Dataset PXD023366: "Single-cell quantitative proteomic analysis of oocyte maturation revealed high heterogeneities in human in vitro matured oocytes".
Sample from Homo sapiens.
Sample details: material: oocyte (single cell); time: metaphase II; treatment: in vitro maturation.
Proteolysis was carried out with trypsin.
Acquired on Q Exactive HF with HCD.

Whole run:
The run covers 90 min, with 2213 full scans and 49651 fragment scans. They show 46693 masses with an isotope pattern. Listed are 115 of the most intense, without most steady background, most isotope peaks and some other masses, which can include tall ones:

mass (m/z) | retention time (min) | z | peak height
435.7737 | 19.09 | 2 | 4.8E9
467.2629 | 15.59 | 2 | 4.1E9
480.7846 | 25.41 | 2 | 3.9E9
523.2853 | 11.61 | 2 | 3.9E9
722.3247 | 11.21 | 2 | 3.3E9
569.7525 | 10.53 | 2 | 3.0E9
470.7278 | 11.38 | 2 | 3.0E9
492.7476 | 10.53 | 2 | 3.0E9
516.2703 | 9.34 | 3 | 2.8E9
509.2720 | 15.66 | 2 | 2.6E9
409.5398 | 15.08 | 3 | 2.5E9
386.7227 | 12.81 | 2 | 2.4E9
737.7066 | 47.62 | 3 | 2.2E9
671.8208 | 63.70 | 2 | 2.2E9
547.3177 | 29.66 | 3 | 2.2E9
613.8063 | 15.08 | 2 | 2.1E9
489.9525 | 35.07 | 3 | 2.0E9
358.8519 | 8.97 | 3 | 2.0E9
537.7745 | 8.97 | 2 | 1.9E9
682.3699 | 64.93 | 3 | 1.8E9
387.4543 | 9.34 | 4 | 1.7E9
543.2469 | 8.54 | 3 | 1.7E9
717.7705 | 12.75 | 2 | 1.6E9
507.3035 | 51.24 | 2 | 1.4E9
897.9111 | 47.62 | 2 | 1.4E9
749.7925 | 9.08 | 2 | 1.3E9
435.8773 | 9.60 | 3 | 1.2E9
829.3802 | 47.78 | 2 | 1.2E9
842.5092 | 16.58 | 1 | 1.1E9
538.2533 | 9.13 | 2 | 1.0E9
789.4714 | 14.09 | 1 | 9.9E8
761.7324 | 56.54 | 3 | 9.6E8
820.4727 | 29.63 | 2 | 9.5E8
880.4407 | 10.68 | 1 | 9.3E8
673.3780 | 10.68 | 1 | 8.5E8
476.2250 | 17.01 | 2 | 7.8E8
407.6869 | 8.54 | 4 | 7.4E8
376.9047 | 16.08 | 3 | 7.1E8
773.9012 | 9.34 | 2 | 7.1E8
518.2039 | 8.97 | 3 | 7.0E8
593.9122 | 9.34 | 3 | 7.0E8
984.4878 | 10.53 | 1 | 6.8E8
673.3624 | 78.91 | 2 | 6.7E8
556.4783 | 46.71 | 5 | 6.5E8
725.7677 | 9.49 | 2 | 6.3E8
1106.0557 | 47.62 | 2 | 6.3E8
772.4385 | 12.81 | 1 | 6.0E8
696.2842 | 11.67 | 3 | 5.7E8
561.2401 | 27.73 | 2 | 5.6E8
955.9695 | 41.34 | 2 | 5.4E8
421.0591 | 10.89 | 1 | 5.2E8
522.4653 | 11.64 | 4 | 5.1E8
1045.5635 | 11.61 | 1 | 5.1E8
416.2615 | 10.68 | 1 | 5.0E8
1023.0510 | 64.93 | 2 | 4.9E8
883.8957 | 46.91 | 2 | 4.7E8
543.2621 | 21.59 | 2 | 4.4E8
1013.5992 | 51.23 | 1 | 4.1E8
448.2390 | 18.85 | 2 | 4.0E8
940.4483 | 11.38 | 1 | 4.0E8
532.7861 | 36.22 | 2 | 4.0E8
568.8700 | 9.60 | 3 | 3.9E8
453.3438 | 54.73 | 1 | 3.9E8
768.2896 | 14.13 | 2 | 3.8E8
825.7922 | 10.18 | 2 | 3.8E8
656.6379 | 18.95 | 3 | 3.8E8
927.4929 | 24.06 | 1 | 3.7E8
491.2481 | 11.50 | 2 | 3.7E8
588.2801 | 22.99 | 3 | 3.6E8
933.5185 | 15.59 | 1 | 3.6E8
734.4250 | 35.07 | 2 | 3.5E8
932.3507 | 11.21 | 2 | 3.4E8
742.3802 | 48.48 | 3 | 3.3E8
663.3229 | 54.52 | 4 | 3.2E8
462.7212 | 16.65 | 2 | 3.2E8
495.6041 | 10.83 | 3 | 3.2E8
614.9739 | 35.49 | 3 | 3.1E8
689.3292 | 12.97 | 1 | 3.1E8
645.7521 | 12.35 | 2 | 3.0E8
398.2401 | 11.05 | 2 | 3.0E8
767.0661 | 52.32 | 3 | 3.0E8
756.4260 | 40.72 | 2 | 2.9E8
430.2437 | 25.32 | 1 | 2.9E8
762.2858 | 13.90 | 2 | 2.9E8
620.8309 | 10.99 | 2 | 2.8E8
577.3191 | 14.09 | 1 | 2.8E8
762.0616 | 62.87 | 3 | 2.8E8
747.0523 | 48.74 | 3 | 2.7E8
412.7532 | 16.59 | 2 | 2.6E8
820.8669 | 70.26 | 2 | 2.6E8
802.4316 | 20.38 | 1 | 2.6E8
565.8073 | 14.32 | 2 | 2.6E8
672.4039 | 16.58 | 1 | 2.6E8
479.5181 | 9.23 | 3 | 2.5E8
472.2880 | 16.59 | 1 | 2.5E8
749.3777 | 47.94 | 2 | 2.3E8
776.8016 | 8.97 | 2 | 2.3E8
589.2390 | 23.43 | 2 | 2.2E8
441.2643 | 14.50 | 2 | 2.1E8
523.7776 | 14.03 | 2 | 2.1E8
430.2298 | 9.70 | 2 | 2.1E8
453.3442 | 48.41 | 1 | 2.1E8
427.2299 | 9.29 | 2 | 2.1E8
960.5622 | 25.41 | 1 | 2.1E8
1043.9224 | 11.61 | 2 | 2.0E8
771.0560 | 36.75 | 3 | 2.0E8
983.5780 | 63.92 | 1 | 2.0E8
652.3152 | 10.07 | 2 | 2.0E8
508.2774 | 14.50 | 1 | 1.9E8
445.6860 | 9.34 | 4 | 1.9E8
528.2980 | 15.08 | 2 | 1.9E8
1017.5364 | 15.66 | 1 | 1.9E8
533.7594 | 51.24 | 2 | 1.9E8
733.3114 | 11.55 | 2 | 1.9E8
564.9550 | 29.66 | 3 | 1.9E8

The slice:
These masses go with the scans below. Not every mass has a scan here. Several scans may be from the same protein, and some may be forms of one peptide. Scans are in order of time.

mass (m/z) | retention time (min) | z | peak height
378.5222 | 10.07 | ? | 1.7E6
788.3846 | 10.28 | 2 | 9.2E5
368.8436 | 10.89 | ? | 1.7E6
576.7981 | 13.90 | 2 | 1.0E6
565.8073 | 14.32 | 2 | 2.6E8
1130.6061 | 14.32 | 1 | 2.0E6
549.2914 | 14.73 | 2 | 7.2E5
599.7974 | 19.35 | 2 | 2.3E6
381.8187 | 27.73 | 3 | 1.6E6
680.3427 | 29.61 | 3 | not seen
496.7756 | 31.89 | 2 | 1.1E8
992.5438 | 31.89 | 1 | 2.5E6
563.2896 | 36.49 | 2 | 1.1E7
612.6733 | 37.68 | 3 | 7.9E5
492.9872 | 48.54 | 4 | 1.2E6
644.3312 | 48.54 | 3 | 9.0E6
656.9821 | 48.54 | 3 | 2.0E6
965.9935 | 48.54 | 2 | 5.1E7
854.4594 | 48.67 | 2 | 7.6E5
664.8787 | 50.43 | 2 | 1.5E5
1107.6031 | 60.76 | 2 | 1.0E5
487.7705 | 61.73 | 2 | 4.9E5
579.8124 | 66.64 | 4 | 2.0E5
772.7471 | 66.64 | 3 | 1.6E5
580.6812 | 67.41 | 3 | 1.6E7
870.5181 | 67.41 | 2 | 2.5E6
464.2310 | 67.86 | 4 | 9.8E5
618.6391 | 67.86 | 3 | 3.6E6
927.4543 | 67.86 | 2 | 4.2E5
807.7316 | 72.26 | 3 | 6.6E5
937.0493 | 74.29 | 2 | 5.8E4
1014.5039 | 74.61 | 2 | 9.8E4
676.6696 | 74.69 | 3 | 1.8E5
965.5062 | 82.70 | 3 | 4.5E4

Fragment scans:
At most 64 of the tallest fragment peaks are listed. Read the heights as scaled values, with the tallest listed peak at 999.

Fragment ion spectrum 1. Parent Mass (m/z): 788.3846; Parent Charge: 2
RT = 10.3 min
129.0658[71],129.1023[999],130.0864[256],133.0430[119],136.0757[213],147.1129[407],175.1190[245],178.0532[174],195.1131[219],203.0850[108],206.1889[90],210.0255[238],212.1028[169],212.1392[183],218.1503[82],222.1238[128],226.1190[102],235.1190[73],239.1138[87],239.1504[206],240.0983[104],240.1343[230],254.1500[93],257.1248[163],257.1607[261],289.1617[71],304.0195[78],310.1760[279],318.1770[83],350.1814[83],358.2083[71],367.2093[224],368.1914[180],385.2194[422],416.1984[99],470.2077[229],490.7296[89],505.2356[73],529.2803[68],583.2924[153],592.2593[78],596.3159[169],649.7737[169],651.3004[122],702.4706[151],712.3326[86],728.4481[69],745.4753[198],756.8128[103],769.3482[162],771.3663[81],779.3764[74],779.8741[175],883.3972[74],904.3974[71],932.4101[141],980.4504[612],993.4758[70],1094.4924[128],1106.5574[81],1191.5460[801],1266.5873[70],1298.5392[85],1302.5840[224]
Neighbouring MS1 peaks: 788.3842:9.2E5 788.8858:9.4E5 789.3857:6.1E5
Interpreted peaks: 147.1129 = y1 +K, 310.1760 = y2 +Y, 470.2077 = y3 +C(cam), 583.2924 = y4 +L, 712.3326 = y5 +E, 883.3972 = y7 +GN, 980.4504 = y8 +P, 490.7296 = y8^2, 1094.4924 = y9 +N, 1191.5460 = y10 +P, 257.1607 = b2 +KQ, 385.2194 = b3 +Q, 596.3159 = b5 +PN, 993.4758 = b9, 1106.5574 = b10 +L, 1266.5873 = b11 +C(cam), 129.1023 = y1-H2O, 130.0864 = y1-NH3, 1302.5840 = y11-NH3, 651.3004 = y11-H2O^2, 239.1504 = b2-H2O, 240.1343 = b2-NH3, 367.2093 = b3-H2O, 368.1914 = b3-NH3, 779.3764 = precursor-H2O^2, 779.8741 = precursor-NH3^2, 212.1028 = internal-PN, 226.1190 = internal-QP, 257.1248 = internal-QQ, 133.0430 = immonium C(cam), 136.0757 = immonium Y
Best match: KQQPNPGNELC(cam)YK
Posterior probability: 0.99

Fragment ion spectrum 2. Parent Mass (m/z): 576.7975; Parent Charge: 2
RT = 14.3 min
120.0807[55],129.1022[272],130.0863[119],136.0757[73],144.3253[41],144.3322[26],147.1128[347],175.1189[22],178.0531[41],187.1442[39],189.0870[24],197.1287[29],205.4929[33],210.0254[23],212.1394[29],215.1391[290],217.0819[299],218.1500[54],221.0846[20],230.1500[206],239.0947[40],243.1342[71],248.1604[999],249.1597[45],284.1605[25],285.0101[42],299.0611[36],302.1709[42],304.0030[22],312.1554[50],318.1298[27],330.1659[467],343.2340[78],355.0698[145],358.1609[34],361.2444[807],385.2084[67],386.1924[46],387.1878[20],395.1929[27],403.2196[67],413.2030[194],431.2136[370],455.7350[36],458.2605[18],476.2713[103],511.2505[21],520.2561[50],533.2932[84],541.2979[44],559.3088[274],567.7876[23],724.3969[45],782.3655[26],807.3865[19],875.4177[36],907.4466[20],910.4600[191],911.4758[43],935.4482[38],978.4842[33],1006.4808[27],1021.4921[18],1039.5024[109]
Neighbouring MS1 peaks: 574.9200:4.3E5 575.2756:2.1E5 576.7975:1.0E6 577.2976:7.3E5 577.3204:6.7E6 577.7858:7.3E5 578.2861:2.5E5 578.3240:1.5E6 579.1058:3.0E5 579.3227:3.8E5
Interpreted peaks: 147.1128 = y1 +K, 218.1500 = y2 +A, 910.4600 = y9, 455.7350 = y9^2, 1039.5024 = y10 +E, 520.2561 = y10^2, 243.1342 = b2 +IE, 807.3865 = b8, 935.4482 = b9 +Q, 1006.4808 = b10 +A, 129.1022 = y1-H2O, 130.0863 = y1-NH3, 1021.4921 = y10-H2O, 511.2505 = y10-H2O^2, 215.1391 = a2, 907.4466 = a9, 978.4842 = a10, 567.7876 = precursor-H2O^2
Best match: IEGEGSVLQAK with a sodium ion in place of a proton (+21.982 Da) (unlocalised)
Posterior probability: 0.90

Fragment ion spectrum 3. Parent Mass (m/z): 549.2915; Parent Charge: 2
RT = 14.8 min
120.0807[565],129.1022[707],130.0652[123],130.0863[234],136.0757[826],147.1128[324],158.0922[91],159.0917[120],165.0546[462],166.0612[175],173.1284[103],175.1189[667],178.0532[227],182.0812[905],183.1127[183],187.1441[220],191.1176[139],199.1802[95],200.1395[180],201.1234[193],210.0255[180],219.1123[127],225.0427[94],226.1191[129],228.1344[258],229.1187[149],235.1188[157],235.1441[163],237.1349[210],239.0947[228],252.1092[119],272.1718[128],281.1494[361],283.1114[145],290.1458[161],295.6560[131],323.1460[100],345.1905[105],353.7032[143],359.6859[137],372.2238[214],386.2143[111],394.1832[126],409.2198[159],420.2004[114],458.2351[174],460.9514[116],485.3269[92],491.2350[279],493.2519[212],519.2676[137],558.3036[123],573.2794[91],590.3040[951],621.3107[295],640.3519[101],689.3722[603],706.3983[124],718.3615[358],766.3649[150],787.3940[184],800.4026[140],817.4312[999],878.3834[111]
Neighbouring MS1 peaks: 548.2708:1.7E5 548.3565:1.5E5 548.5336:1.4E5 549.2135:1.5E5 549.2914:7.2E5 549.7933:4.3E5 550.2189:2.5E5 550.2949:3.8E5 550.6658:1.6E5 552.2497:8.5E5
Interpreted peaks: 182.0812 = y1 +Y, 281.1494 = y2 +V, 519.2676 = b5, 590.3040 = b6 +A, 295.6560 = b6^2, 689.3722 = b7 +V, 345.1905 = b7^2, 817.4312 = b8 +Q, 409.2198 = b8^2, 573.2794 = b6-NH3, 800.4026 = b8-NH3, 323.1460 = internal-HNA, 394.1832 = internal-HNAA, 420.2004 = internal-PHNA, 491.2350 = internal-PHNAA, 136.0757 = immonium Y
Best match: VPHNAAVQVY
Posterior probability: 0.98

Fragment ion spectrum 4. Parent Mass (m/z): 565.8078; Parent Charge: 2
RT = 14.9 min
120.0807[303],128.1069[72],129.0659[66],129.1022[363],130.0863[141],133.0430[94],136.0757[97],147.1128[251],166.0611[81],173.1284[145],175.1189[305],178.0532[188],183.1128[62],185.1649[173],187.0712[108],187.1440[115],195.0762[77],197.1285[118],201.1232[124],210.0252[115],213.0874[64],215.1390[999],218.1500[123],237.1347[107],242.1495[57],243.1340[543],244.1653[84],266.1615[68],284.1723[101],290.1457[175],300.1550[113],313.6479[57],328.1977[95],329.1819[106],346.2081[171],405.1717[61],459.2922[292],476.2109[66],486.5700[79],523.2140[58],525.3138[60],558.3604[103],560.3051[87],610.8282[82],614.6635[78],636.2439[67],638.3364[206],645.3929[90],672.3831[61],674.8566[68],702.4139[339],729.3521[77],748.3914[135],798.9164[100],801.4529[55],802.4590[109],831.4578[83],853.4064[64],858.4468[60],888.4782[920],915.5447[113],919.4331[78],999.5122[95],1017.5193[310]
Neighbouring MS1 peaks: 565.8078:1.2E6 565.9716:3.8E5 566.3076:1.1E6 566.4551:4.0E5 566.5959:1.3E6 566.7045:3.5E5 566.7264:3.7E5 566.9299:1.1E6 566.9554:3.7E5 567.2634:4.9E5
Relative to scan 2, this peptide measures about 21.98 Da lighter. Shared peaks include scan 2's b2, y1 and y2. Moved by the same mass: that scan's y9 to 888.4782, y10 to 1017.5193.
Interpreted peaks: 147.1128 = y1 +K, 218.1500 = y2 +A, 346.2081 = y3 +Q, 459.2922 = y4 +L, 558.3604 = y5 +V, 645.3929 = y6 +S, 702.4139 = y7 +G, 831.4578 = y8 +E, 888.4782 = y9 +G, 1017.5193 = y10 +E, 243.1340 = b2 +IE, 300.1550 = b3 +G, 129.1022 = y1-H2O, 130.0863 = y1-NH3, 201.1232 = y2-NH3, 328.1977 = y3-H2O, 329.1819 = y3-NH3, 999.5122 = y10-H2O, 215.1390 = a2, 187.0712 = internal-EG, 242.1495 = internal-LQ
Best match: IEGEGSVLQAK
Posterior probability: 0.99

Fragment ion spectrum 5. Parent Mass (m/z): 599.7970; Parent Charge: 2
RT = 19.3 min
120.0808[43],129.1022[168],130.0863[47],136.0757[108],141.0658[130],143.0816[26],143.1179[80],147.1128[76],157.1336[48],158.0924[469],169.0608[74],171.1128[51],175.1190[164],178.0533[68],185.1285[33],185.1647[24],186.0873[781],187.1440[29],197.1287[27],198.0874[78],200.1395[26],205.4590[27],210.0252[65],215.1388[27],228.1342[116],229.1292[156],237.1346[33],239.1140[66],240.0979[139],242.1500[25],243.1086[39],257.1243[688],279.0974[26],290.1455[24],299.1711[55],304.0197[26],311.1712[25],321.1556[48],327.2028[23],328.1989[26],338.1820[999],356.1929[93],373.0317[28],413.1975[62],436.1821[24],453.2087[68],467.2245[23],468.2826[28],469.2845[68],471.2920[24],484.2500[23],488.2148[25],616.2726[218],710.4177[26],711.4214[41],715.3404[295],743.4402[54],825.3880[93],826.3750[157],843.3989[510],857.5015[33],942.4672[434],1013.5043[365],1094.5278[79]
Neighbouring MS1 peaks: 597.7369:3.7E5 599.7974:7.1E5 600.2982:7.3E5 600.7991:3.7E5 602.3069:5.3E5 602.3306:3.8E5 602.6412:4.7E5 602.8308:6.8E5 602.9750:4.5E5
Interpreted peaks: 175.1190 = y1 +R, 338.1820 = y2 +Y, 453.2087 = y3 +D, 616.2726 = y4 +Y, 715.3404 = y5 +V, 843.3989 = y6 +Q, 942.4672 = y7 +V, 1013.5043 = y8 +A, 186.0873 = b2 +NA, 257.1243 = b3 +A, 356.1929 = b4 +V, 484.2500 = b5 +Q, 321.1556 = y2-NH3, 436.1821 = y3-NH3, 825.3880 = y6-H2O, 826.3750 = y6-NH3, 413.1975 = y6-H2O^2, 169.0608 = b2-NH3, 239.1140 = b3-H2O, 240.0979 = b3-NH3, 467.2245 = b5-NH3, 158.0924 = a2, 229.1292 = a3, 328.1989 = a4, 143.0816 = internal-AA, 143.1179 = internal-AV-CO, 171.1128 = internal-AV, 200.1395 = internal-VQ-CO, 228.1342 = internal-VQ, 242.1500 = internal-AAV, 279.0974 = internal-YD, 299.1711 = internal-AVQ, 327.2028 = internal-VQV, 136.0757 = immonium Y
Best match: NAAVQVYDYR
Posterior probability: 0.99

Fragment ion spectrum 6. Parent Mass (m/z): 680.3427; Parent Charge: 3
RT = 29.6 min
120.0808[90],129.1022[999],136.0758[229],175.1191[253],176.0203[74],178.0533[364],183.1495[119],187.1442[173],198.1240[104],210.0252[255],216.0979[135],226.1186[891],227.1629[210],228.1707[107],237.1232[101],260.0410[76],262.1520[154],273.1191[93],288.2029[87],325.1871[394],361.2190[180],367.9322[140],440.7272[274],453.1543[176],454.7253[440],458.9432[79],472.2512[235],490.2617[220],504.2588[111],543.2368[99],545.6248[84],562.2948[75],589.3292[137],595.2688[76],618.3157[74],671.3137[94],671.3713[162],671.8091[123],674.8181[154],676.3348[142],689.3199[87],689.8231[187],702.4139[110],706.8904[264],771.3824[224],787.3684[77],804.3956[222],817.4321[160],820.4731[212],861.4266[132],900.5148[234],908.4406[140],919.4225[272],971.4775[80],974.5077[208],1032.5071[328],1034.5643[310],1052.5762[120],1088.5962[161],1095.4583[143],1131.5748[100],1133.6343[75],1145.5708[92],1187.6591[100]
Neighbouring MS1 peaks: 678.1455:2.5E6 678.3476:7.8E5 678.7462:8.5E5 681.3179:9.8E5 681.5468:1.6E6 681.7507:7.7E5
Interpreted peaks: 175.1191 = y1 +R, 262.1520 = y2 +S, 361.2190 = y3 +V, 562.2948 = y5 +SN, 676.3348 = y6 +N, 804.3956 = y7 +Q, 919.4225 = y8 +D, 1032.5071 = y9 +L, 1131.5748 = y10 +V, 971.4775 = y16^2, 771.3824 = b6, 908.4406 = b7 +H, 454.7253 = b7^2, 504.2588 = b8^2 +V, 618.3157 = b10^2 +LD, 787.3684 = y7-NH3, 136.0758 = immonium Y
Best match: PPYHYIHVLDQNSNVSR
Posterior probability: 0.99

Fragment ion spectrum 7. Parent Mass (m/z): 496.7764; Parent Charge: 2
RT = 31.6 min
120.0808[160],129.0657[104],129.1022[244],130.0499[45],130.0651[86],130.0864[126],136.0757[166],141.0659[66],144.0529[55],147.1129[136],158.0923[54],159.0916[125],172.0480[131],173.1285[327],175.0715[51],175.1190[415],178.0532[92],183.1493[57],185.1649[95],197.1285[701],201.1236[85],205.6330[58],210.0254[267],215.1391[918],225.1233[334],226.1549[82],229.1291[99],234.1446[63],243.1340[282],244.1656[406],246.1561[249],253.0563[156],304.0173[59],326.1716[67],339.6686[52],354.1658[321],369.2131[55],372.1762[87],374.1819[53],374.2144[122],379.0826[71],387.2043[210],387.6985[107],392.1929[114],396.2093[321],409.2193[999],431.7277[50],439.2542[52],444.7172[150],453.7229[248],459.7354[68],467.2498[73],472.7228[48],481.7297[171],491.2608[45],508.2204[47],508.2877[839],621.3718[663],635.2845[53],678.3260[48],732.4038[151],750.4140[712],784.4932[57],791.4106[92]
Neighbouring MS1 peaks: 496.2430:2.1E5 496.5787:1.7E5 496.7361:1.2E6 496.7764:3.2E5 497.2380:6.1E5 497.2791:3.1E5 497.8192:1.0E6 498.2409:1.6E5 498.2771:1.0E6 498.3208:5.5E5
Interpreted peaks: 175.1190 = y1 +R, 246.1561 = y2 +A, 409.2193 = y3 +Y, 508.2877 = y4 +V, 621.3718 = y5 +L, 750.4140 = y6 +E, 243.1340 = b2 +EL, 372.1762 = b3 +E, 158.0923 = y1-NH3, 229.1291 = y2-NH3, 392.1929 = y3-NH3, 491.2608 = y4-NH3, 732.4038 = y6-H2O, 225.1233 = b2-H2O, 354.1658 = b3-H2O, 467.2498 = b4-H2O, 215.1391 = a2, 136.0757 = immonium Y
Best match: ELELVYAR
Posterior probability: 0.99

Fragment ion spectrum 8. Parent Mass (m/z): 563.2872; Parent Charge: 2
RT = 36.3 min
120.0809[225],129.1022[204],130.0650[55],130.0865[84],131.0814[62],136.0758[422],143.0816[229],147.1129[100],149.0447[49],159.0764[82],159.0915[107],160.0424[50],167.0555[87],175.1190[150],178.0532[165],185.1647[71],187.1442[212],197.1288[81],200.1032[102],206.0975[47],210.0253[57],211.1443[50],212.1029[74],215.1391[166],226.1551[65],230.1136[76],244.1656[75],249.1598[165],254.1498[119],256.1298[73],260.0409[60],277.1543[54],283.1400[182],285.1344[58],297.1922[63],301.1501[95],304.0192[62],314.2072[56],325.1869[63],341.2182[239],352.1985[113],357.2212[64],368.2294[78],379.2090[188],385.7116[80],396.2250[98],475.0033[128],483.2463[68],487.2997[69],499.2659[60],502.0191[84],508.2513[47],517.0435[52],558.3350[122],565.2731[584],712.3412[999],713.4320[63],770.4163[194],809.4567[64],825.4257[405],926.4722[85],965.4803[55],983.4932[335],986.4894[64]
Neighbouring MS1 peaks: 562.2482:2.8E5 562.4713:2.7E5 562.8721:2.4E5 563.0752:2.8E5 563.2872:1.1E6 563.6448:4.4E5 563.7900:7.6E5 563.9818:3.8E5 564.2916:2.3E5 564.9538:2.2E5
Interpreted peaks: 175.1190 = y1 +R, 379.2090 = y3 +GF, 508.2513 = y4 +E, 565.2731 = y5 +G, 283.1400 = y5^2, 712.3412 = y6 +F, 825.4257 = y7 +L, 926.4722 = y8 +T, 983.4932 = y9 +G, 143.0816 = b2 +AA, 200.1032 = b3 +G, 301.1501 = b4 +T, 965.4803 = y9-H2O, 483.2463 = y9-H2O^2, 396.2250 = b5-H2O, 131.0814 = internal-GT-CO, 159.0764 = internal-GT, 187.1442 = internal-TL-CO, 197.1288 = internal-TL-H2O, 212.1029 = internal-AGT-H2O, 215.1391 = internal-TL, 230.1136 = internal-AGT, 120.0809 = immonium F
Best match: AAGTLFGEGFR
Posterior probability: 0.99
Probably co-isolated: LYTLVLTDPDAPSRK, 3+, precursor 563.64. Ions: 147.1129 = y1, 277.1543 = b2, 487.2997 = y4, 558.3350 = y5, 770.4163 = y7, 986.4894 = y9

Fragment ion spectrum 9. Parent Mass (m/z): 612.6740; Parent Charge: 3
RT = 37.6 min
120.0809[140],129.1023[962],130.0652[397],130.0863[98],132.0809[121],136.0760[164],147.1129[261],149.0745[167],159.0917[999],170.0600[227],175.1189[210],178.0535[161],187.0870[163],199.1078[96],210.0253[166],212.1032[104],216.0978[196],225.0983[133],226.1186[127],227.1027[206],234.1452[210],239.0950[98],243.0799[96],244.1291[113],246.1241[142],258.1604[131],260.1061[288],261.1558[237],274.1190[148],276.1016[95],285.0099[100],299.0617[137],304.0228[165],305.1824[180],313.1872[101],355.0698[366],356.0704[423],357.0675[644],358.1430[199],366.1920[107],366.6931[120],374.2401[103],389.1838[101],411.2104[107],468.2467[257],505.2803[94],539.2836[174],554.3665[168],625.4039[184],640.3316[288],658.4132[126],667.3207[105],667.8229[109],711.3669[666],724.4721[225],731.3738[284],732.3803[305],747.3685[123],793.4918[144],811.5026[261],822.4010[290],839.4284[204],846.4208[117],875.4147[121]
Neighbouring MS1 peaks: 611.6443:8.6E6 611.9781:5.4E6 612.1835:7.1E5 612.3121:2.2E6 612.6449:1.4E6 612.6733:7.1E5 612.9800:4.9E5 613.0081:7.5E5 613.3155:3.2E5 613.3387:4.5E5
Interpreted peaks: 147.1129 = y1 +K, 234.1452 = y2 +S, 305.1824 = y3 +A, 468.2467 = y4 +Y, 539.2836 = y5 +A, 640.3316 = y6 +T, 711.3669 = y7 +A, 839.4284 = y8 +Q, 554.3665 = b5, 625.4039 = b6 +A, 724.4721 = b7 +V, 811.5026 = b8 +S, 129.1023 = y1-H2O, 130.0863 = y1-NH3, 822.4010 = y8-NH3, 411.2104 = y8-H2O^2, 793.4918 = b8-H2O, 226.1186 = internal-ATA-H2O, 244.1291 = internal-ATA, 313.1872 = internal-IAQ, 136.0760 = immonium Y, 159.0917 = immonium W
Best match: KIAQLAVSWQATAYASK
Posterior probability: 0.99

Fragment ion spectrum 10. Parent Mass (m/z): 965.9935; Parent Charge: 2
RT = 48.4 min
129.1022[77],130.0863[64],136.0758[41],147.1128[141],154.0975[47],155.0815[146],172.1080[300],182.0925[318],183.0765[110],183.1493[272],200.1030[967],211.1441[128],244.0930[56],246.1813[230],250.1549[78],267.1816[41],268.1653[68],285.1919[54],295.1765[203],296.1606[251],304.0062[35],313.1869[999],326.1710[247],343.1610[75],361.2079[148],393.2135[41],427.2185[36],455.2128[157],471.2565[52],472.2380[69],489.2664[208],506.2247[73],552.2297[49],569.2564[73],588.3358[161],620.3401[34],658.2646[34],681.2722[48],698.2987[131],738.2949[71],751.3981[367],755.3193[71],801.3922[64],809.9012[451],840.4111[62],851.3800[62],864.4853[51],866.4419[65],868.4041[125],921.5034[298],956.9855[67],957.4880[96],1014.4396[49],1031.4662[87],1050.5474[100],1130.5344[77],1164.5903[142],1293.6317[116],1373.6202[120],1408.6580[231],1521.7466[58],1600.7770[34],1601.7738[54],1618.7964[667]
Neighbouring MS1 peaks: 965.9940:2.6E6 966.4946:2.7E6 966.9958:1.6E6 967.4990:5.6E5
Interpreted peaks: 147.1128 = y1 +K, 246.1813 = y2 +V, 361.2079 = y3 +D, 489.2664 = y4 +Q, 588.3358 = y5 +V, 751.3981 = y6 +Y, 864.4853 = y7 +I, 921.5034 = y8 +G, 1050.5474 = y9 +E, 1164.5903 = y10 +N, 1293.6317 = y11 +E, 1408.6580 = y12 +D, 1521.7466 = y13 +L, 1618.7964 = y14 +P, 809.9012 = y14^2, 866.4419 = y15^2 +I, 200.1030 = b2 +QA, 313.1869 = b3 +I, 129.1022 = y1-H2O, 130.0863 = y1-NH3, 471.2565 = y4-H2O, 472.2380 = y4-NH3, 1600.7770 = y14-H2O, 1601.7738 = y14-NH3, 801.3922 = y14-NH3^2, 182.0925 = b2-H2O, 183.0765 = b2-NH3, 295.1765 = b3-H2O, 296.1606 = b3-NH3, 393.2135 = b4-NH3, 620.3401 = b6-H2O, 172.1080 = a2, 285.1919 = a3, 956.9855 = precursor-H2O^2, 183.1493 = internal-IP-CO, 211.1441 = internal-IP, 244.0930 = internal-EN, 326.1710 = internal-PLD, 343.1610 = internal-VQD, 455.2128 = internal-PLDE, 506.2247 = internal-YVQD, 569.2564 = internal-PLDEN, 698.2987 = internal-PLDENE, 136.0758 = immonium Y, 957.4880 = precursor-H2O^2 13C
Best match: QAIPLDENEGIYVQDVK
Posterior probability: 0.99

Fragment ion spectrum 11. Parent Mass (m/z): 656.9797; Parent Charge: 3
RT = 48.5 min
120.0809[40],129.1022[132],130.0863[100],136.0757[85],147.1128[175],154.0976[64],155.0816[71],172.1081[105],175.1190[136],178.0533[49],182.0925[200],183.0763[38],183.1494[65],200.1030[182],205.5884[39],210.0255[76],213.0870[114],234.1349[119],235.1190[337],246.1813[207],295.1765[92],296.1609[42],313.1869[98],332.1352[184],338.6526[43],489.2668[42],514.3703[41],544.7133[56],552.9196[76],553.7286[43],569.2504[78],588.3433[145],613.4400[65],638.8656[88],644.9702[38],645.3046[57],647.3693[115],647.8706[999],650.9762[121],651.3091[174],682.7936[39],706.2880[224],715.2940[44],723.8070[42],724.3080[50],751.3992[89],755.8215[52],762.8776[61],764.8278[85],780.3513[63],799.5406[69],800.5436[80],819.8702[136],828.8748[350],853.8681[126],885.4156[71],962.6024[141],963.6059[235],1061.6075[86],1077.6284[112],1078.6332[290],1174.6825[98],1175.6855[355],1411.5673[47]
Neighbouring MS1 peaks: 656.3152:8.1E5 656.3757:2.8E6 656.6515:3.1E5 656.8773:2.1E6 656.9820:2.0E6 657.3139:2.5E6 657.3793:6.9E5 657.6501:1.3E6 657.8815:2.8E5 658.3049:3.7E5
Against scan 10, the neutral mass is about 37.94 Da heavier. Recurring here: scan 10's b2, b3, y1, y2, y4 and y6. Moved by the same mass, divided by the ion's charge: that scan's y14^2 to 828.8748, y15^2 to 885.4156.
Interpreted peaks: 147.1128 = y1 +K, 246.1813 = y2 +V, 489.2668 = y4 +QD, 751.3992 = y6 +YV, 723.8070 = y12^2, 780.3513 = y13^2 +L, 828.8748 = y14^2 +P, 552.9196 = y14^3, 885.4156 = y15^2 +I, 200.1030 = b2 +QA, 313.1869 = b3 +I, 129.1022 = y1-H2O, 130.0863 = y1-NH3, 715.2940 = y12-NH3^2, 819.8702 = y14-H2O^2, 182.0925 = b2-H2O, 183.0763 = b2-NH3, 295.1765 = b3-H2O, 296.1609 = b3-NH3, 172.1081 = a2, 650.9762 = precursor-H2O^3, 651.3091 = precursor-NH3^3, 136.0757 = immonium Y, 724.3080 = y12^2 13C
Best match: QAIPLDENEGIYVQDVK plus a calcium ion in place of two protons (+37.947 Da), site not determined
Posterior probability: 0.90

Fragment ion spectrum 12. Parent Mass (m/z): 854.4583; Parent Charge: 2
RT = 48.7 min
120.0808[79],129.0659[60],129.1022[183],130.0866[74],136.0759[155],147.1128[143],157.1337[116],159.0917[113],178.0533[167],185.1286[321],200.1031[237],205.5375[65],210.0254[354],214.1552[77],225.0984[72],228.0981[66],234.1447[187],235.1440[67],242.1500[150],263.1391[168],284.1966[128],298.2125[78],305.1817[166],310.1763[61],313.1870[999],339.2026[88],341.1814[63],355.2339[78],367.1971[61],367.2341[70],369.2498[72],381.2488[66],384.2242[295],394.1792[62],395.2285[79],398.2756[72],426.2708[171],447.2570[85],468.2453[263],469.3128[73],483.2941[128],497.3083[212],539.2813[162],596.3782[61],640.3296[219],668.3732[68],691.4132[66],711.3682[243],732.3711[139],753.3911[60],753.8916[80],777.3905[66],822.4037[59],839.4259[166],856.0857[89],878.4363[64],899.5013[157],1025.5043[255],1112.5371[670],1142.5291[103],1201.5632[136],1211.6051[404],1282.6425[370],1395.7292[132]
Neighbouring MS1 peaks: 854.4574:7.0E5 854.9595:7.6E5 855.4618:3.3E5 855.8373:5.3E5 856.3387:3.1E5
Against scan 9, the neutral mass is about 128.10 Da lighter. Shared peaks include scan 9's y1, y2, y3, y4, y5, y6, y7 and y8. Shifted by that mass: scan 9's b5 to 426.2708 (b4 here), b6 to 497.3083 (b5 here), b7 to 596.3782 (b6 here).
Interpreted peaks: 147.1128 = y1 +K, 234.1447 = y2 +S, 305.1817 = y3 +A, 468.2453 = y4 +Y, 539.2813 = y5 +A, 640.3296 = y6 +T, 711.3682 = y7 +A, 839.4259 = y8 +Q, 1025.5043 = y9 +W, 1112.5371 = y10 +S, 1211.6051 = y11 +V, 1282.6425 = y12 +A, 1395.7292 = y13 +L, 185.1286 = b2 +IA, 313.1870 = b3 +Q, 426.2708 = b4 +L, 497.3083 = b5 +A, 596.3782 = b6 +V, 129.1022 = y1-H2O, 130.0866 = y1-NH3, 822.4037 = y8-NH3, 753.3911 = y14-H2O^2, 157.1337 = a2, 398.2756 = a4, 469.3128 = a5, 200.1031 = internal-AQ, 214.1552 = internal-QL-CO, 242.1500 = internal-QL, 284.1966 = internal-LAV, 384.2242 = internal-AQLA, 136.0759 = immonium Y, 159.0917 = immonium W, 753.8916 = y14-H2O^2 13C
Best match: IAQLAVSWQATAYASK
Posterior probability: 0.99

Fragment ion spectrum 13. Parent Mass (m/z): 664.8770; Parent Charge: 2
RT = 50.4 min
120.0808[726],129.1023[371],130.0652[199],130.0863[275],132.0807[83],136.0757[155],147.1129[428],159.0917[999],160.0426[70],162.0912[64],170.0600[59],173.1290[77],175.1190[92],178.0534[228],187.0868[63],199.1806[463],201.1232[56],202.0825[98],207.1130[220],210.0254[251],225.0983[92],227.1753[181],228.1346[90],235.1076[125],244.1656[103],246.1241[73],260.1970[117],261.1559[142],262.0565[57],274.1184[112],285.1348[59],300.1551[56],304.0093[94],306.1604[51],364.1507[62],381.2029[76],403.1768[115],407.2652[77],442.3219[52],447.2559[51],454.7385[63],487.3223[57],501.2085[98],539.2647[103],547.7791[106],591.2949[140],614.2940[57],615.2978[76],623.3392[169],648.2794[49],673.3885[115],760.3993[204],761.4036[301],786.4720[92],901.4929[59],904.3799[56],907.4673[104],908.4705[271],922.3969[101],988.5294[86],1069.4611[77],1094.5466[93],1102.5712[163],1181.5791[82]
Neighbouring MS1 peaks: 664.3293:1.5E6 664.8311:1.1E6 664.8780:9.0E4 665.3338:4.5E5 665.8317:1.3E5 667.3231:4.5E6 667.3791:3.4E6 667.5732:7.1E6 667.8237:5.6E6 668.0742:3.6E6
Interpreted peaks: 147.1129 = y1 +K, 261.1559 = y2 +N, 487.3223 = y4 +LI, 673.3885 = y6 +GE, 786.4720 = y7 +L, 901.4929 = y8 +D, 988.5294 = y9 +S, 1102.5712 = y10 +N, 227.1753 = b2 +LL, 129.1023 = y1-H2O, 130.0863 = y1-NH3, 199.1806 = a2, 300.1551 = internal-LGE
Best match: LLNSDLGELINK
Posterior probability: 0.99

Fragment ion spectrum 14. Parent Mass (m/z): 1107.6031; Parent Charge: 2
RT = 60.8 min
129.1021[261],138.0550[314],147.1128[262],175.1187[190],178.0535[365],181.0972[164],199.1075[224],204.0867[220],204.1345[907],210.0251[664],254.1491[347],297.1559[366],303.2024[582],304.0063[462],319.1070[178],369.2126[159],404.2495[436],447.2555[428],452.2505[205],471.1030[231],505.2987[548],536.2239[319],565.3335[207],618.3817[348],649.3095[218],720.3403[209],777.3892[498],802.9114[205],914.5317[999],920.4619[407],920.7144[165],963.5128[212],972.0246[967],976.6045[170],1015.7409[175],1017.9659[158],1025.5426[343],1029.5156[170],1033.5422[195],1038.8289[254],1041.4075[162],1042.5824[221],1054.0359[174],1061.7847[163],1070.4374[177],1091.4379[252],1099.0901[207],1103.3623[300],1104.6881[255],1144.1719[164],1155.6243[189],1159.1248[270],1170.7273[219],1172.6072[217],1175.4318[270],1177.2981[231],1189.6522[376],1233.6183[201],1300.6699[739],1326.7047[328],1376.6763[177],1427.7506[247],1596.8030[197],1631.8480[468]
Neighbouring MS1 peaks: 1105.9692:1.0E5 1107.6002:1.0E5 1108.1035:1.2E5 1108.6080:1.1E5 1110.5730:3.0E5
Interpreted peaks: 147.1128 = y1 +K, 204.1345 = y2 +G, 303.2024 = y3 +V, 404.2495 = y4 +T, 505.2987 = y5 +T, 618.3817 = y6 +L, 914.5317 = y9 +PAQ, 1042.5824 = y10 +Q, 1189.6522 = y11 +F, 1326.7047 = y12 +H, 1427.7506 = y13 +T, 1631.8480 = y15 +GF, 972.0246 = y18^2 +PTL, 369.2126 = b4, 1025.5426 = b10, 1172.6072 = b11 +F, 1300.6699 = b12 +Q, 1596.8030 = b15 +PAQ, 129.1021 = y1-H2O, 963.5128 = y18-NH3^2, 254.1491 = b3-H2O, 452.2505 = b5-H2O, 565.3335 = b6-H2O, 1099.0901 = precursor-NH3^2, 181.0972 = internal-PT-H2O, 199.1075 = internal-PT, 297.1559 = internal-QPA
Best match: ASLPTLGFTHFQPAQLTTVGK
Posterior probability: 0.99

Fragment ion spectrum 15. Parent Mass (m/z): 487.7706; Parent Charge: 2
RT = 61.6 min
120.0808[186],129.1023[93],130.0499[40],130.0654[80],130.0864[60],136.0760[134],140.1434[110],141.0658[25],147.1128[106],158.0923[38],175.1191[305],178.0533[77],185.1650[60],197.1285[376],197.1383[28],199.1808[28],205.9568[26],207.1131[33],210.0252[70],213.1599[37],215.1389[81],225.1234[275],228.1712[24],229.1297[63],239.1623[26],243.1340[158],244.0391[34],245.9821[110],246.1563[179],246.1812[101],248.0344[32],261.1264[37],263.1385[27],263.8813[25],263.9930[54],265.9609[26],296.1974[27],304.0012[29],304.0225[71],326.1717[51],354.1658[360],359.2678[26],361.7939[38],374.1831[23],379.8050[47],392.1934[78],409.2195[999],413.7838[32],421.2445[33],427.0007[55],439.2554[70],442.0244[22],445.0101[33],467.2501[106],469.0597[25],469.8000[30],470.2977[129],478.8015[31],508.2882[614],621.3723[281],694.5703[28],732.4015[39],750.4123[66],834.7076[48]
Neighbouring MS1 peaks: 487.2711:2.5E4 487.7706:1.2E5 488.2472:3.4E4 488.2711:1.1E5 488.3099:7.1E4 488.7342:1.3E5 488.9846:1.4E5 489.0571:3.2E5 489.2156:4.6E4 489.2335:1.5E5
Compared with scan 7, the neutral mass is about 18.01 Da lighter. The peaks in common include that scan's y1, y2, y3, y4, y5 and y6. Moved by the same mass: that scan's b2 to 225.1234, b3 to 354.1658.
Interpreted peaks: 175.1191 = y1 +R, 246.1563 = y2 +A, 409.2195 = y3 +Y, 508.2882 = y4 +V, 621.3723 = y5 +L, 750.4123 = y6 +E, 225.1234 = b2 +E(-h2o)L, 354.1658 = b3 +E, 467.2501 = b4 +L, 158.0923 = y1-NH3, 229.1297 = y2-NH3, 392.1934 = y3-NH3, 732.4015 = y6-H2O, 207.1131 = b2-H2O, 197.1285 = a2, 326.1717 = a3, 439.2554 = a4, 185.1650 = internal-LV-CO, 213.1599 = internal-LV, 215.1389 = internal-LE-CO, 243.1340 = internal-LE, 263.1385 = internal-VY, 136.0760 = immonium Y
Best match: E(-h2o)LELVYAR
Posterior probability: 0.75
Not ruled out: ELE(-h2o)LVYAR, 0.15

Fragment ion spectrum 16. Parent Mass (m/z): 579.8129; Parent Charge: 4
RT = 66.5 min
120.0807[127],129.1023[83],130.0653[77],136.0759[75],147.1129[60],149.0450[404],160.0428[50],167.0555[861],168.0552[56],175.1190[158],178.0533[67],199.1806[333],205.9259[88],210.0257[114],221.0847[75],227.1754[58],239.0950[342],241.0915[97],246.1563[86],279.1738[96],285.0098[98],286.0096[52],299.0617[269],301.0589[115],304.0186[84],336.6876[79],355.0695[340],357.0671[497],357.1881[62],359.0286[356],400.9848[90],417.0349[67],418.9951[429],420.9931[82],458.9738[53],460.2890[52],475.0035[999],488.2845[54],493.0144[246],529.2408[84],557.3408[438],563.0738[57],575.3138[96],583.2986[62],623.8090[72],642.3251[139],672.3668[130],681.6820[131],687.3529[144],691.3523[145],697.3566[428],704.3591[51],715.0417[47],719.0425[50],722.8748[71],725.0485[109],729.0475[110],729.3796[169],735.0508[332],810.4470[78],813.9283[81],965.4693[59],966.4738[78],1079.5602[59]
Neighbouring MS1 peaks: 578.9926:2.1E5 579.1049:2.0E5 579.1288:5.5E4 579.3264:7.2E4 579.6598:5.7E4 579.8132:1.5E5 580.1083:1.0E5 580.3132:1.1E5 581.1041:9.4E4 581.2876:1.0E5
Interpreted peaks: 175.1190 = y1 +R, 246.1563 = y2 +A, 488.2845 = y4 +LE, 575.3138 = y5 +S, 672.3668 = y6 +P, 336.6876 = y6^2, 704.3591 = y13^2, 697.3566 = y19^3, 735.0508 = y20^3 +L, 227.1754 = b2 +LL, 810.4470 = b7, 623.8090 = b11^2, 722.8748 = b13^2 +VV, 357.1881 = y3-H2O, 813.9283 = b15-H2O^2, 199.1806 = a2
Best match: LLSRPQDVLEGVVLSPSLEAR plus a calcium ion in place of two protons (+37.947 Da), site not determined
Posterior probability: 0.90

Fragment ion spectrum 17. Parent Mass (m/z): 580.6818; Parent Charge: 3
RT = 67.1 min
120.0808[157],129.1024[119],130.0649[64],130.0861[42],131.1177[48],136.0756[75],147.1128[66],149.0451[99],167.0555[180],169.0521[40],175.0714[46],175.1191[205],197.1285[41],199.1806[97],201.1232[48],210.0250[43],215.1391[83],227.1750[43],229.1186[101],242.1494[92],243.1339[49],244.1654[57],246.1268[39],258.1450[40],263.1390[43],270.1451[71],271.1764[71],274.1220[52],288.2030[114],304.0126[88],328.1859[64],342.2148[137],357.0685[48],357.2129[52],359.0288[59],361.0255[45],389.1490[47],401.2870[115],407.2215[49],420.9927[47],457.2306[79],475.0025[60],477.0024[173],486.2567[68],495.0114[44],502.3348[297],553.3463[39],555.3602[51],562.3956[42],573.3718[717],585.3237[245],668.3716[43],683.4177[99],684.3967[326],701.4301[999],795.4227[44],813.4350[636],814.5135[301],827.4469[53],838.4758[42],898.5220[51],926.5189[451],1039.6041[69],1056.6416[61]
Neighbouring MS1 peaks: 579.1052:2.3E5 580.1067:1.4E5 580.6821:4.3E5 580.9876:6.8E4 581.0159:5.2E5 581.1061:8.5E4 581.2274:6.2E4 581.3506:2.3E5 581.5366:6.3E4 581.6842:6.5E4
Interpreted peaks: 175.1191 = y1 +R, 288.2030 = y2 +I, 401.2870 = y3 +I, 502.3348 = y4 +T, 573.3718 = y5 +A, 701.4301 = y6 +Q, 814.5135 = y7 +I, 1056.6416 = y9 +EI, 258.1450 = b2 +KE, 357.2129 = b3 +V, 486.2567 = b4 +E, 585.3237 = b5 +V, 684.3967 = b6 +V, 813.4350 = b7 +E, 407.2215 = b7^2, 926.5189 = b8 +I, 1039.6041 = b9 +I, 271.1764 = y2-NH3, 555.3602 = y5-H2O, 683.4177 = y6-H2O, 342.2148 = y6-H2O^2, 795.4227 = b7-H2O, 898.5220 = a8, 197.1285 = internal-TI-H2O, 199.1806 = internal-II-CO, 201.1232 = internal-EV-CO, 215.1391 = internal-TI, 227.1750 = internal-II, 229.1186 = internal-EV, 242.1494 = internal-IQ, 243.1339 = internal-EI, 328.1859 = internal-VEV, 457.2306 = internal-EVEV
Best match: KEVEVVEIIQATIIR
Posterior probability: 0.99

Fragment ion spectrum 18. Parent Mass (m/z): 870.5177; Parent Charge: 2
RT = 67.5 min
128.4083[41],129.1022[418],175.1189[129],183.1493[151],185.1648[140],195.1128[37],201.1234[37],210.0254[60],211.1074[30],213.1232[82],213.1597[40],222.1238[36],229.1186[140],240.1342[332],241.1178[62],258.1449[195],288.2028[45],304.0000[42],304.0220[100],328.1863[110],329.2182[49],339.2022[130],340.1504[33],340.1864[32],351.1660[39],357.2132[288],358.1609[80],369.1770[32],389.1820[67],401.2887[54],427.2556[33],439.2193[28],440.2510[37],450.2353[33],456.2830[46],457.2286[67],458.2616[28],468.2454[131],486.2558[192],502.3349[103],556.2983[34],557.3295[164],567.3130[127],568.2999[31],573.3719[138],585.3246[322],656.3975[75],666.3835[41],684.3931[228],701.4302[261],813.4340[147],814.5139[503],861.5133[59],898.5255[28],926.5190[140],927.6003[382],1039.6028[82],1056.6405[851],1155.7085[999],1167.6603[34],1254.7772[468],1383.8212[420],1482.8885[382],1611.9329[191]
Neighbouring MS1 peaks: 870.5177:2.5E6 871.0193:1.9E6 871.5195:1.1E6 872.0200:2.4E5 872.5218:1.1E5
Same neutral mass as scan 17, at another charge and at about the same time. Recurring here: scan 17's y1, y2, y3, y4, y5, y6, y7 and y9.
Interpreted peaks: 175.1189 = y1 +R, 288.2028 = y2 +I, 401.2887 = y3 +I, 502.3349 = y4 +T, 573.3719 = y5 +A, 701.4302 = y6 +Q, 814.5139 = y7 +I, 927.6003 = y8 +I, 1056.6405 = y9 +E, 1155.7085 = y10 +V, 1254.7772 = y11 +V, 1383.8212 = y12 +E, 1482.8885 = y13 +V, 1611.9329 = y14 +E, 258.1449 = b2 +KE, 357.2132 = b3 +V, 486.2558 = b4 +E, 585.3246 = b5 +V, 684.3931 = b6 +V, 813.4340 = b7 +E, 926.5190 = b8 +I, 1039.6028 = b9 +I, 1167.6603 = b10 +Q, 240.1342 = b2-H2O, 241.1178 = b2-NH3, 339.2022 = b3-H2O, 340.1864 = b3-NH3, 468.2454 = b4-H2O, 567.3130 = b5-H2O, 568.2999 = b5-NH3, 666.3835 = b6-H2O, 329.2182 = a3, 458.2616 = a4, 557.3295 = a5, 656.3975 = a6, 898.5255 = a8, 861.5133 = precursor-H2O^2, 201.1234 = internal-EV-CO, 211.1074 = internal-EV-H2O, 229.1186 = internal-EV, 328.1863 = internal-VEV, 340.1504 = internal-EVE-H2O, 358.1609 = internal-EVE, 427.2556 = internal-VEVV, 457.2286 = internal-EVEV
Best match: KEVEVVEIIQATIIR
Posterior probability: 0.99

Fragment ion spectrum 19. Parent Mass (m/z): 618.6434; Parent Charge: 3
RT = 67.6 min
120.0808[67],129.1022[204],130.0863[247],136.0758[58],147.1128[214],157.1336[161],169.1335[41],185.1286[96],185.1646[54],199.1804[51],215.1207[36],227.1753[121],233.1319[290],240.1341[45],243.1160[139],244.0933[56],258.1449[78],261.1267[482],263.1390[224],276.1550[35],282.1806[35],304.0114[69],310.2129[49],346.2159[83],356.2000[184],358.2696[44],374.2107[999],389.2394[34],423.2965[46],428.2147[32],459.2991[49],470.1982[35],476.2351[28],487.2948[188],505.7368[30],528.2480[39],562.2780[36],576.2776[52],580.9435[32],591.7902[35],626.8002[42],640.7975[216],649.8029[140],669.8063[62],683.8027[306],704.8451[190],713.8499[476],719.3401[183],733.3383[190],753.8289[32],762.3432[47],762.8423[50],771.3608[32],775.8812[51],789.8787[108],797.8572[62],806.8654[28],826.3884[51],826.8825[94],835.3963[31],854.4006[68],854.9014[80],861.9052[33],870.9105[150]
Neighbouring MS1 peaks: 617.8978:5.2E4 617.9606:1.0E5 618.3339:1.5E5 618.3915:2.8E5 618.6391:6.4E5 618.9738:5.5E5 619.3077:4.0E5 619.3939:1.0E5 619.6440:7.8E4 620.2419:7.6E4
Interpreted peaks: 147.1128 = y1 +K, 276.1550 = y2 +E, 389.2394 = y3 +L, 591.7902 = y10^2, 713.8499 = y12^2 +PF, 771.3608 = y13^2 +D, 835.3963 = y14^2 +Q, 870.9105 = y15^2 +A, 580.9435 = y15^3, 185.1286 = b2 +LA, 428.2147 = b4 +QD, 129.1022 = y1-H2O, 130.0863 = y1-NH3, 258.1449 = y2-H2O, 704.8451 = y12-H2O^2, 762.8423 = y13-NH3^2, 826.3884 = y14-H2O^2, 826.8825 = y14-NH3^2, 861.9052 = y15-H2O^2, 157.1336 = a2, 120.0808 = immonium F, 136.0758 = immonium Y
Best match: LAQDPFPLYPGEVLEK, carrying a potassium ion in place of a proton (+37.956 Da) at an undetermined site
Posterior probability: 0.90

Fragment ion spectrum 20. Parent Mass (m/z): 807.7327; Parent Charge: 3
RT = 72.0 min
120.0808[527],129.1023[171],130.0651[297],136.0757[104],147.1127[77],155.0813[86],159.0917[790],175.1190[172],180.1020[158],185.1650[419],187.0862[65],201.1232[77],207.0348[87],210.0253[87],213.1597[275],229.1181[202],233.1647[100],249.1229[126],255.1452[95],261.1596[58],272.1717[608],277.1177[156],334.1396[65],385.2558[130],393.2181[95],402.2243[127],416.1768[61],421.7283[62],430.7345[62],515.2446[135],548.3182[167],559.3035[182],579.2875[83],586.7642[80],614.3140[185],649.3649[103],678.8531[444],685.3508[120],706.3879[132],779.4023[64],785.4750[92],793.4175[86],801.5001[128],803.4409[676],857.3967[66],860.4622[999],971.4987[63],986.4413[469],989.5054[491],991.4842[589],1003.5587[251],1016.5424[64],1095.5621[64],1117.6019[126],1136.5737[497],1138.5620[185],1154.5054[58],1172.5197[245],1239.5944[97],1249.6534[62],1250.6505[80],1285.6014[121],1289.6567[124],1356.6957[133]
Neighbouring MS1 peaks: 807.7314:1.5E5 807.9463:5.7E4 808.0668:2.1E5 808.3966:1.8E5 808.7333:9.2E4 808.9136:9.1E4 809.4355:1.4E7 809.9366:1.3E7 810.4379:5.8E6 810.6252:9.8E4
Interpreted peaks: 175.1190 = y1 +R, 272.1717 = y2 +P, 385.2558 = y3 +I, 548.3182 = y4 +Y, 649.3649 = y5 +T, 706.3879 = y6 +G, 803.4409 = y7 +P, 402.2243 = y7^2, 860.4622 = y8 +G, 430.7345 = y8^2, 989.5054 = y9 +E, 1136.5737 = y10 +F, 1249.6534 = y11 +L, 416.1768 = b4, 515.2446 = b5 +V, 614.3140 = b6 +V, 685.3508 = b7 +A, 857.3967 = b9 +GD, 986.4413 = b10 +E, 1172.5197 = b11 +W, 586.7642 = b11^2, 1285.6014 = b12 +L, 255.1452 = y2-NH3, 393.2181 = y7-H2O^2, 421.7283 = y8-H2O^2, 971.4987 = y9-H2O, 249.1229 = b5-H2O^2, 1154.5054 = b11-H2O, 155.0813 = internal-GP, 233.1647 = internal-LF-CO, 261.1596 = internal-LF, 277.1177 = internal-FE, 334.1396 = internal-FEG, 120.0808 = immonium F, 136.0757 = immonium Y, 159.0917 = immonium W, 1250.6505 = y11 13C
Best match: DGDKVVAGDEWLFEGPGTYIPR
Posterior probability: 0.99

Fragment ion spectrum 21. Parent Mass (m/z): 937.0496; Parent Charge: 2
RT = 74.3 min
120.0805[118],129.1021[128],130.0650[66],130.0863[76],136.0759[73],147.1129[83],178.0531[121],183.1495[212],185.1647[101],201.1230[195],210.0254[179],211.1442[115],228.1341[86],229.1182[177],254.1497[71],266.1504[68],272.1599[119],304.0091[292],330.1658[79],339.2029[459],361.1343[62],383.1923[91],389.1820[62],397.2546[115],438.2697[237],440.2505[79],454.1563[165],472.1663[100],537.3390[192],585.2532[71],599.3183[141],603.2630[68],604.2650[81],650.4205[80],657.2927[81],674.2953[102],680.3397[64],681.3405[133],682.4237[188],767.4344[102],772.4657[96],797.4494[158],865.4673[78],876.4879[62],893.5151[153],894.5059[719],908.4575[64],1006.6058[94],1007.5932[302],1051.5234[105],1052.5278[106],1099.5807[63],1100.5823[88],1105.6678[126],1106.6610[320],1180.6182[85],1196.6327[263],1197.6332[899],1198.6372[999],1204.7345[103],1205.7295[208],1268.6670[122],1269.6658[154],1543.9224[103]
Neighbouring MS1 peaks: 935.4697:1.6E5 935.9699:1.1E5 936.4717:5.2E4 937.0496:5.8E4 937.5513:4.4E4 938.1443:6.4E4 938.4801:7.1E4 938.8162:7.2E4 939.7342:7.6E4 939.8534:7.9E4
Interpreted peaks: 147.1129 = y1 +K, 397.2546 = y3 +HL, 682.4237 = y6 +TAL, 797.4494 = y7 +N(deam), 894.5059 = y8 +P, 1007.5932 = y9 +L, 1106.6610 = y10 +V, 1205.7295 = y11 +V, 1543.9224 = y14 +PLQ, 772.4657 = y14^2, 229.1182 = b2 +DI, 330.1658 = b3 +T, 767.4344 = b7, 129.1021 = y1-H2O, 130.0863 = y1-NH3, 876.4879 = y8-H2O, 201.1230 = a2, 339.2029 = internal-PLQ, 438.2697 = internal-PLQV, 440.2505 = internal-TPLQ, 537.3390 = internal-PLQVV, 650.4205 = internal-PLQVVL
Best match: DITPLQVVLPN(deam)TALHLK
Posterior probability: 0.99

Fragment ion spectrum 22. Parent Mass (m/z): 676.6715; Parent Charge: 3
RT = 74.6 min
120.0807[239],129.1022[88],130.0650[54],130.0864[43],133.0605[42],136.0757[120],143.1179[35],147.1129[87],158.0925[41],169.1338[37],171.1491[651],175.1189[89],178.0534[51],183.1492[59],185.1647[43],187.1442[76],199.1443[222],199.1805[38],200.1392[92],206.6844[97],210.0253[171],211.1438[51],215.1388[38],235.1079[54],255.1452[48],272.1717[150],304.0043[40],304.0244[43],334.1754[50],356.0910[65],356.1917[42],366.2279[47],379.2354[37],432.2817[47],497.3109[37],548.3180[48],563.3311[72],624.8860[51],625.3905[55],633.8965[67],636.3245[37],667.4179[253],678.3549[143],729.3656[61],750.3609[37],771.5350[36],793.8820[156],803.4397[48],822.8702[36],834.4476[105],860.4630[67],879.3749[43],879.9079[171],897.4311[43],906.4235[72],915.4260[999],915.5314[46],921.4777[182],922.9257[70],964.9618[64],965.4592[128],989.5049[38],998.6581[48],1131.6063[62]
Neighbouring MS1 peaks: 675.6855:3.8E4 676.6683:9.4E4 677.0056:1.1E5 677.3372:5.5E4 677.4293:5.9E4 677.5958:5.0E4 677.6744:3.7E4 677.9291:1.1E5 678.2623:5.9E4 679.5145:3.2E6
Relative to scan 20, this peptide measures about 393.18 Da lighter. The peaks in common include that scan's y1, y2, y4, y7 and y8.
Interpreted peaks: 175.1189 = y1 +R, 272.1717 = y2 +P, 548.3180 = y4 +YI, 803.4397 = y7 +PGT, 860.4630 = y8 +G, 636.3245 = y11^2 +LFE(na), 729.3656 = y12^2 +W, 793.8820 = y13^2 +E, 879.9079 = y15^2 +GD, 915.4260 = y16^2 +A, 964.9618 = y17^2 +V, 199.1443 = b2 +VV, 158.0925 = y1-NH3, 255.1452 = y2-NH3, 906.4235 = y16-H2O^2, 171.1491 = a2, 183.1492 = internal-IP-CO, 211.1438 = internal-IP, 120.0807 = immonium F, 136.0757 = immonium Y, 965.4592 = y17^2 13C
Best match: VVAGDEWLFEGPGTYIPR plus a sodium ion in place of a proton (+21.982 Da), site not determined
Posterior probability: 0.90

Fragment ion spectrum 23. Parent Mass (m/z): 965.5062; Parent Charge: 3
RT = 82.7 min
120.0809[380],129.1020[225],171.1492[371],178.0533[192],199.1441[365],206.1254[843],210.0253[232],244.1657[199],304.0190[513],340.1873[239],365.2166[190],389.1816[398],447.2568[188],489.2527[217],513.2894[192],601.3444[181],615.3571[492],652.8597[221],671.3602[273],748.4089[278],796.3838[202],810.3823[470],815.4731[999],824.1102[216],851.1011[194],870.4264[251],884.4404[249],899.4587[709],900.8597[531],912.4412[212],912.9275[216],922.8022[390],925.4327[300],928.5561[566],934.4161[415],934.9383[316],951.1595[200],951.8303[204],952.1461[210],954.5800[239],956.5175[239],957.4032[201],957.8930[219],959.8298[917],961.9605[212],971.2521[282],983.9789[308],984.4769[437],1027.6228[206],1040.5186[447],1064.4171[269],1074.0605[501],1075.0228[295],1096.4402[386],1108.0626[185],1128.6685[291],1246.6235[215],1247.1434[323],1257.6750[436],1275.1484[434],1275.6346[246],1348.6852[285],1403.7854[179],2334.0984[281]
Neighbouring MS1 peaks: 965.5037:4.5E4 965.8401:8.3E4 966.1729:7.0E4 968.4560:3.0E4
Interpreted peaks: 244.1657 = y2 +PK, 615.3571 = y6, 815.4731 = y8 +SL, 928.5561 = y9 +L, 1027.6228 = y10 +V, 1128.6685 = y11 +T, 1403.7854 = y13 +QF, 1275.1484 = y24^2, 1348.6852 = y25^2 +F, 899.4587 = y25^3, 199.1441 = b2 +VV, 129.1020 = y1-H2O, 956.5175 = y18-NH3^2, 171.1492 = a2, 959.8298 = precursor-NH3^3, 120.0809 = immonium F
Best match: VVFGPELVSLGPEEQFTVLSLSAGRPK with a calcium ion in place of two protons (+37.947 Da) (unlocalised)
Posterior probability: 0.40

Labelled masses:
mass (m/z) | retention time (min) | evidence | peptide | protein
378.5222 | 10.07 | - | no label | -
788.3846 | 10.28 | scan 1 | KQQPNPGNELC(cam)YK | TTLL12
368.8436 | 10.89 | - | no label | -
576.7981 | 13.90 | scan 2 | IEGEGSVLQAK plus a sodium ion in place of a proton (+21.982 Da), site not determined | MVP
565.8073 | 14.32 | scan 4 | IEGEGSVLQAK | MVP
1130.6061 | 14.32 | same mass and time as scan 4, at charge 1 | IEGEGSVLQAK | MVP
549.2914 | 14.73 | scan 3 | VPHNAAVQVY | MVP
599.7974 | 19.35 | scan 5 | NAAVQVYDYR | MVP
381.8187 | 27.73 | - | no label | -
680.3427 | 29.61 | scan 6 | PPYHYIHVLDQNSNVSR | MVP
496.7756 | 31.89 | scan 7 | ELELVYAR | MVP
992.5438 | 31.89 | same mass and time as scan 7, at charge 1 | ELELVYAR | MVP
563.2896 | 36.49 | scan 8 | AAGTLFGEGFR | ATAD3C
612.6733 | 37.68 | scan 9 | KIAQLAVSWQATAYASK | ATAD3C
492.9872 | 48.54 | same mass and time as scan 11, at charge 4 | QAIPLDENEGIYVQDVK and a calcium ion in place of two protons (+37.947 Da), position not fixed by the fragments | MVP
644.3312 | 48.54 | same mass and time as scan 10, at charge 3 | QAIPLDENEGIYVQDVK | MVP
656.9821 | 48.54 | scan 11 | QAIPLDENEGIYVQDVK + a calcium ion in place of two protons (+37.947 Da) (site open) | MVP
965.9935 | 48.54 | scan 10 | QAIPLDENEGIYVQDVK | MVP
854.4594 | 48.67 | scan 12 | IAQLAVSWQATAYASK | ATAD3C (or a close relative)
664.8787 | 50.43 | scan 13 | LLNSDLGELINK | PTK2
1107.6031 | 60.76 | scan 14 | ASLPTLGFTHFQPAQLTTVGK | ADSL
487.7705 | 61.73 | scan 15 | E(-h2o)LELVYAR (site uncertain) | MVP
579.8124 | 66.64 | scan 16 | LLSRPQDVLEGVVLSPSLEAR, carrying a calcium ion in place of two protons (+37.947 Da) at an undetermined site | ATAD3C (or a close relative)
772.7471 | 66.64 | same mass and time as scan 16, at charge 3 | LLSRPQDVLEGVVLSPSLEAR with a calcium ion in place of two protons (+37.947 Da) (unlocalised) | ATAD3C (or a close relative)
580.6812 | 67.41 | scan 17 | KEVEVVEIIQATIIR | MVP
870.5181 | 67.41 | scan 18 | KEVEVVEIIQATIIR | MVP
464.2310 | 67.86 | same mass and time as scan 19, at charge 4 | LAQDPFPLYPGEVLEK + a potassium ion in place of a proton (+37.956 Da) (site open) | MVP
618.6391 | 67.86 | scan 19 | LAQDPFPLYPGEVLEK plus a potassium ion in place of a proton (+37.956 Da), site not determined | MVP
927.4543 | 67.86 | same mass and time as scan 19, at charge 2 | LAQDPFPLYPGEVLEK + a potassium ion in place of a proton (+37.956 Da) (site open) | MVP
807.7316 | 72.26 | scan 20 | DGDKVVAGDEWLFEGPGTYIPR | MVP
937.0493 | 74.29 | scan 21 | DITPLQVVLPN(deam)TALHLK | MVP
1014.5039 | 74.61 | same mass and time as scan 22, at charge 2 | VVAGDEWLFEGPGTYIPR with a sodium ion in place of a proton (+21.982 Da) (unlocalised) | MVP
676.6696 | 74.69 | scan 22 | VVAGDEWLFEGPGTYIPR + a sodium ion in place of a proton (+21.982 Da) (site open) | MVP
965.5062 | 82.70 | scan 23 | VVFGPELVSLGPEEQFTVLSLSAGRPK, carrying a calcium ion in place of two protons (+37.947 Da) at an undetermined site (only a guess) | MVP, if the peptide is right

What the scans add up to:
- Scans 2, 3, 4, 5, 6, 7, 10, 11, 15, 17, 18, 19, 20, 21 and 22: 11 peptides of Major vault protein (MVP, Q14764). These scans cover residues 11-27, 92-124, 133-169, 378-394, 462-474, 735-745 and 767-774 of its 893 residues. Scan 23 may belong here too.
- Scans 8, 9, 12 and 16: 4 peptides of ATPase family AAA domain-containing protein 3C (ATAD3C, Q5T2N8). These scans cover residues 52-62, 132-152 and 354-370 of its 411 residues. 2 of the peptides could also come from a close relative.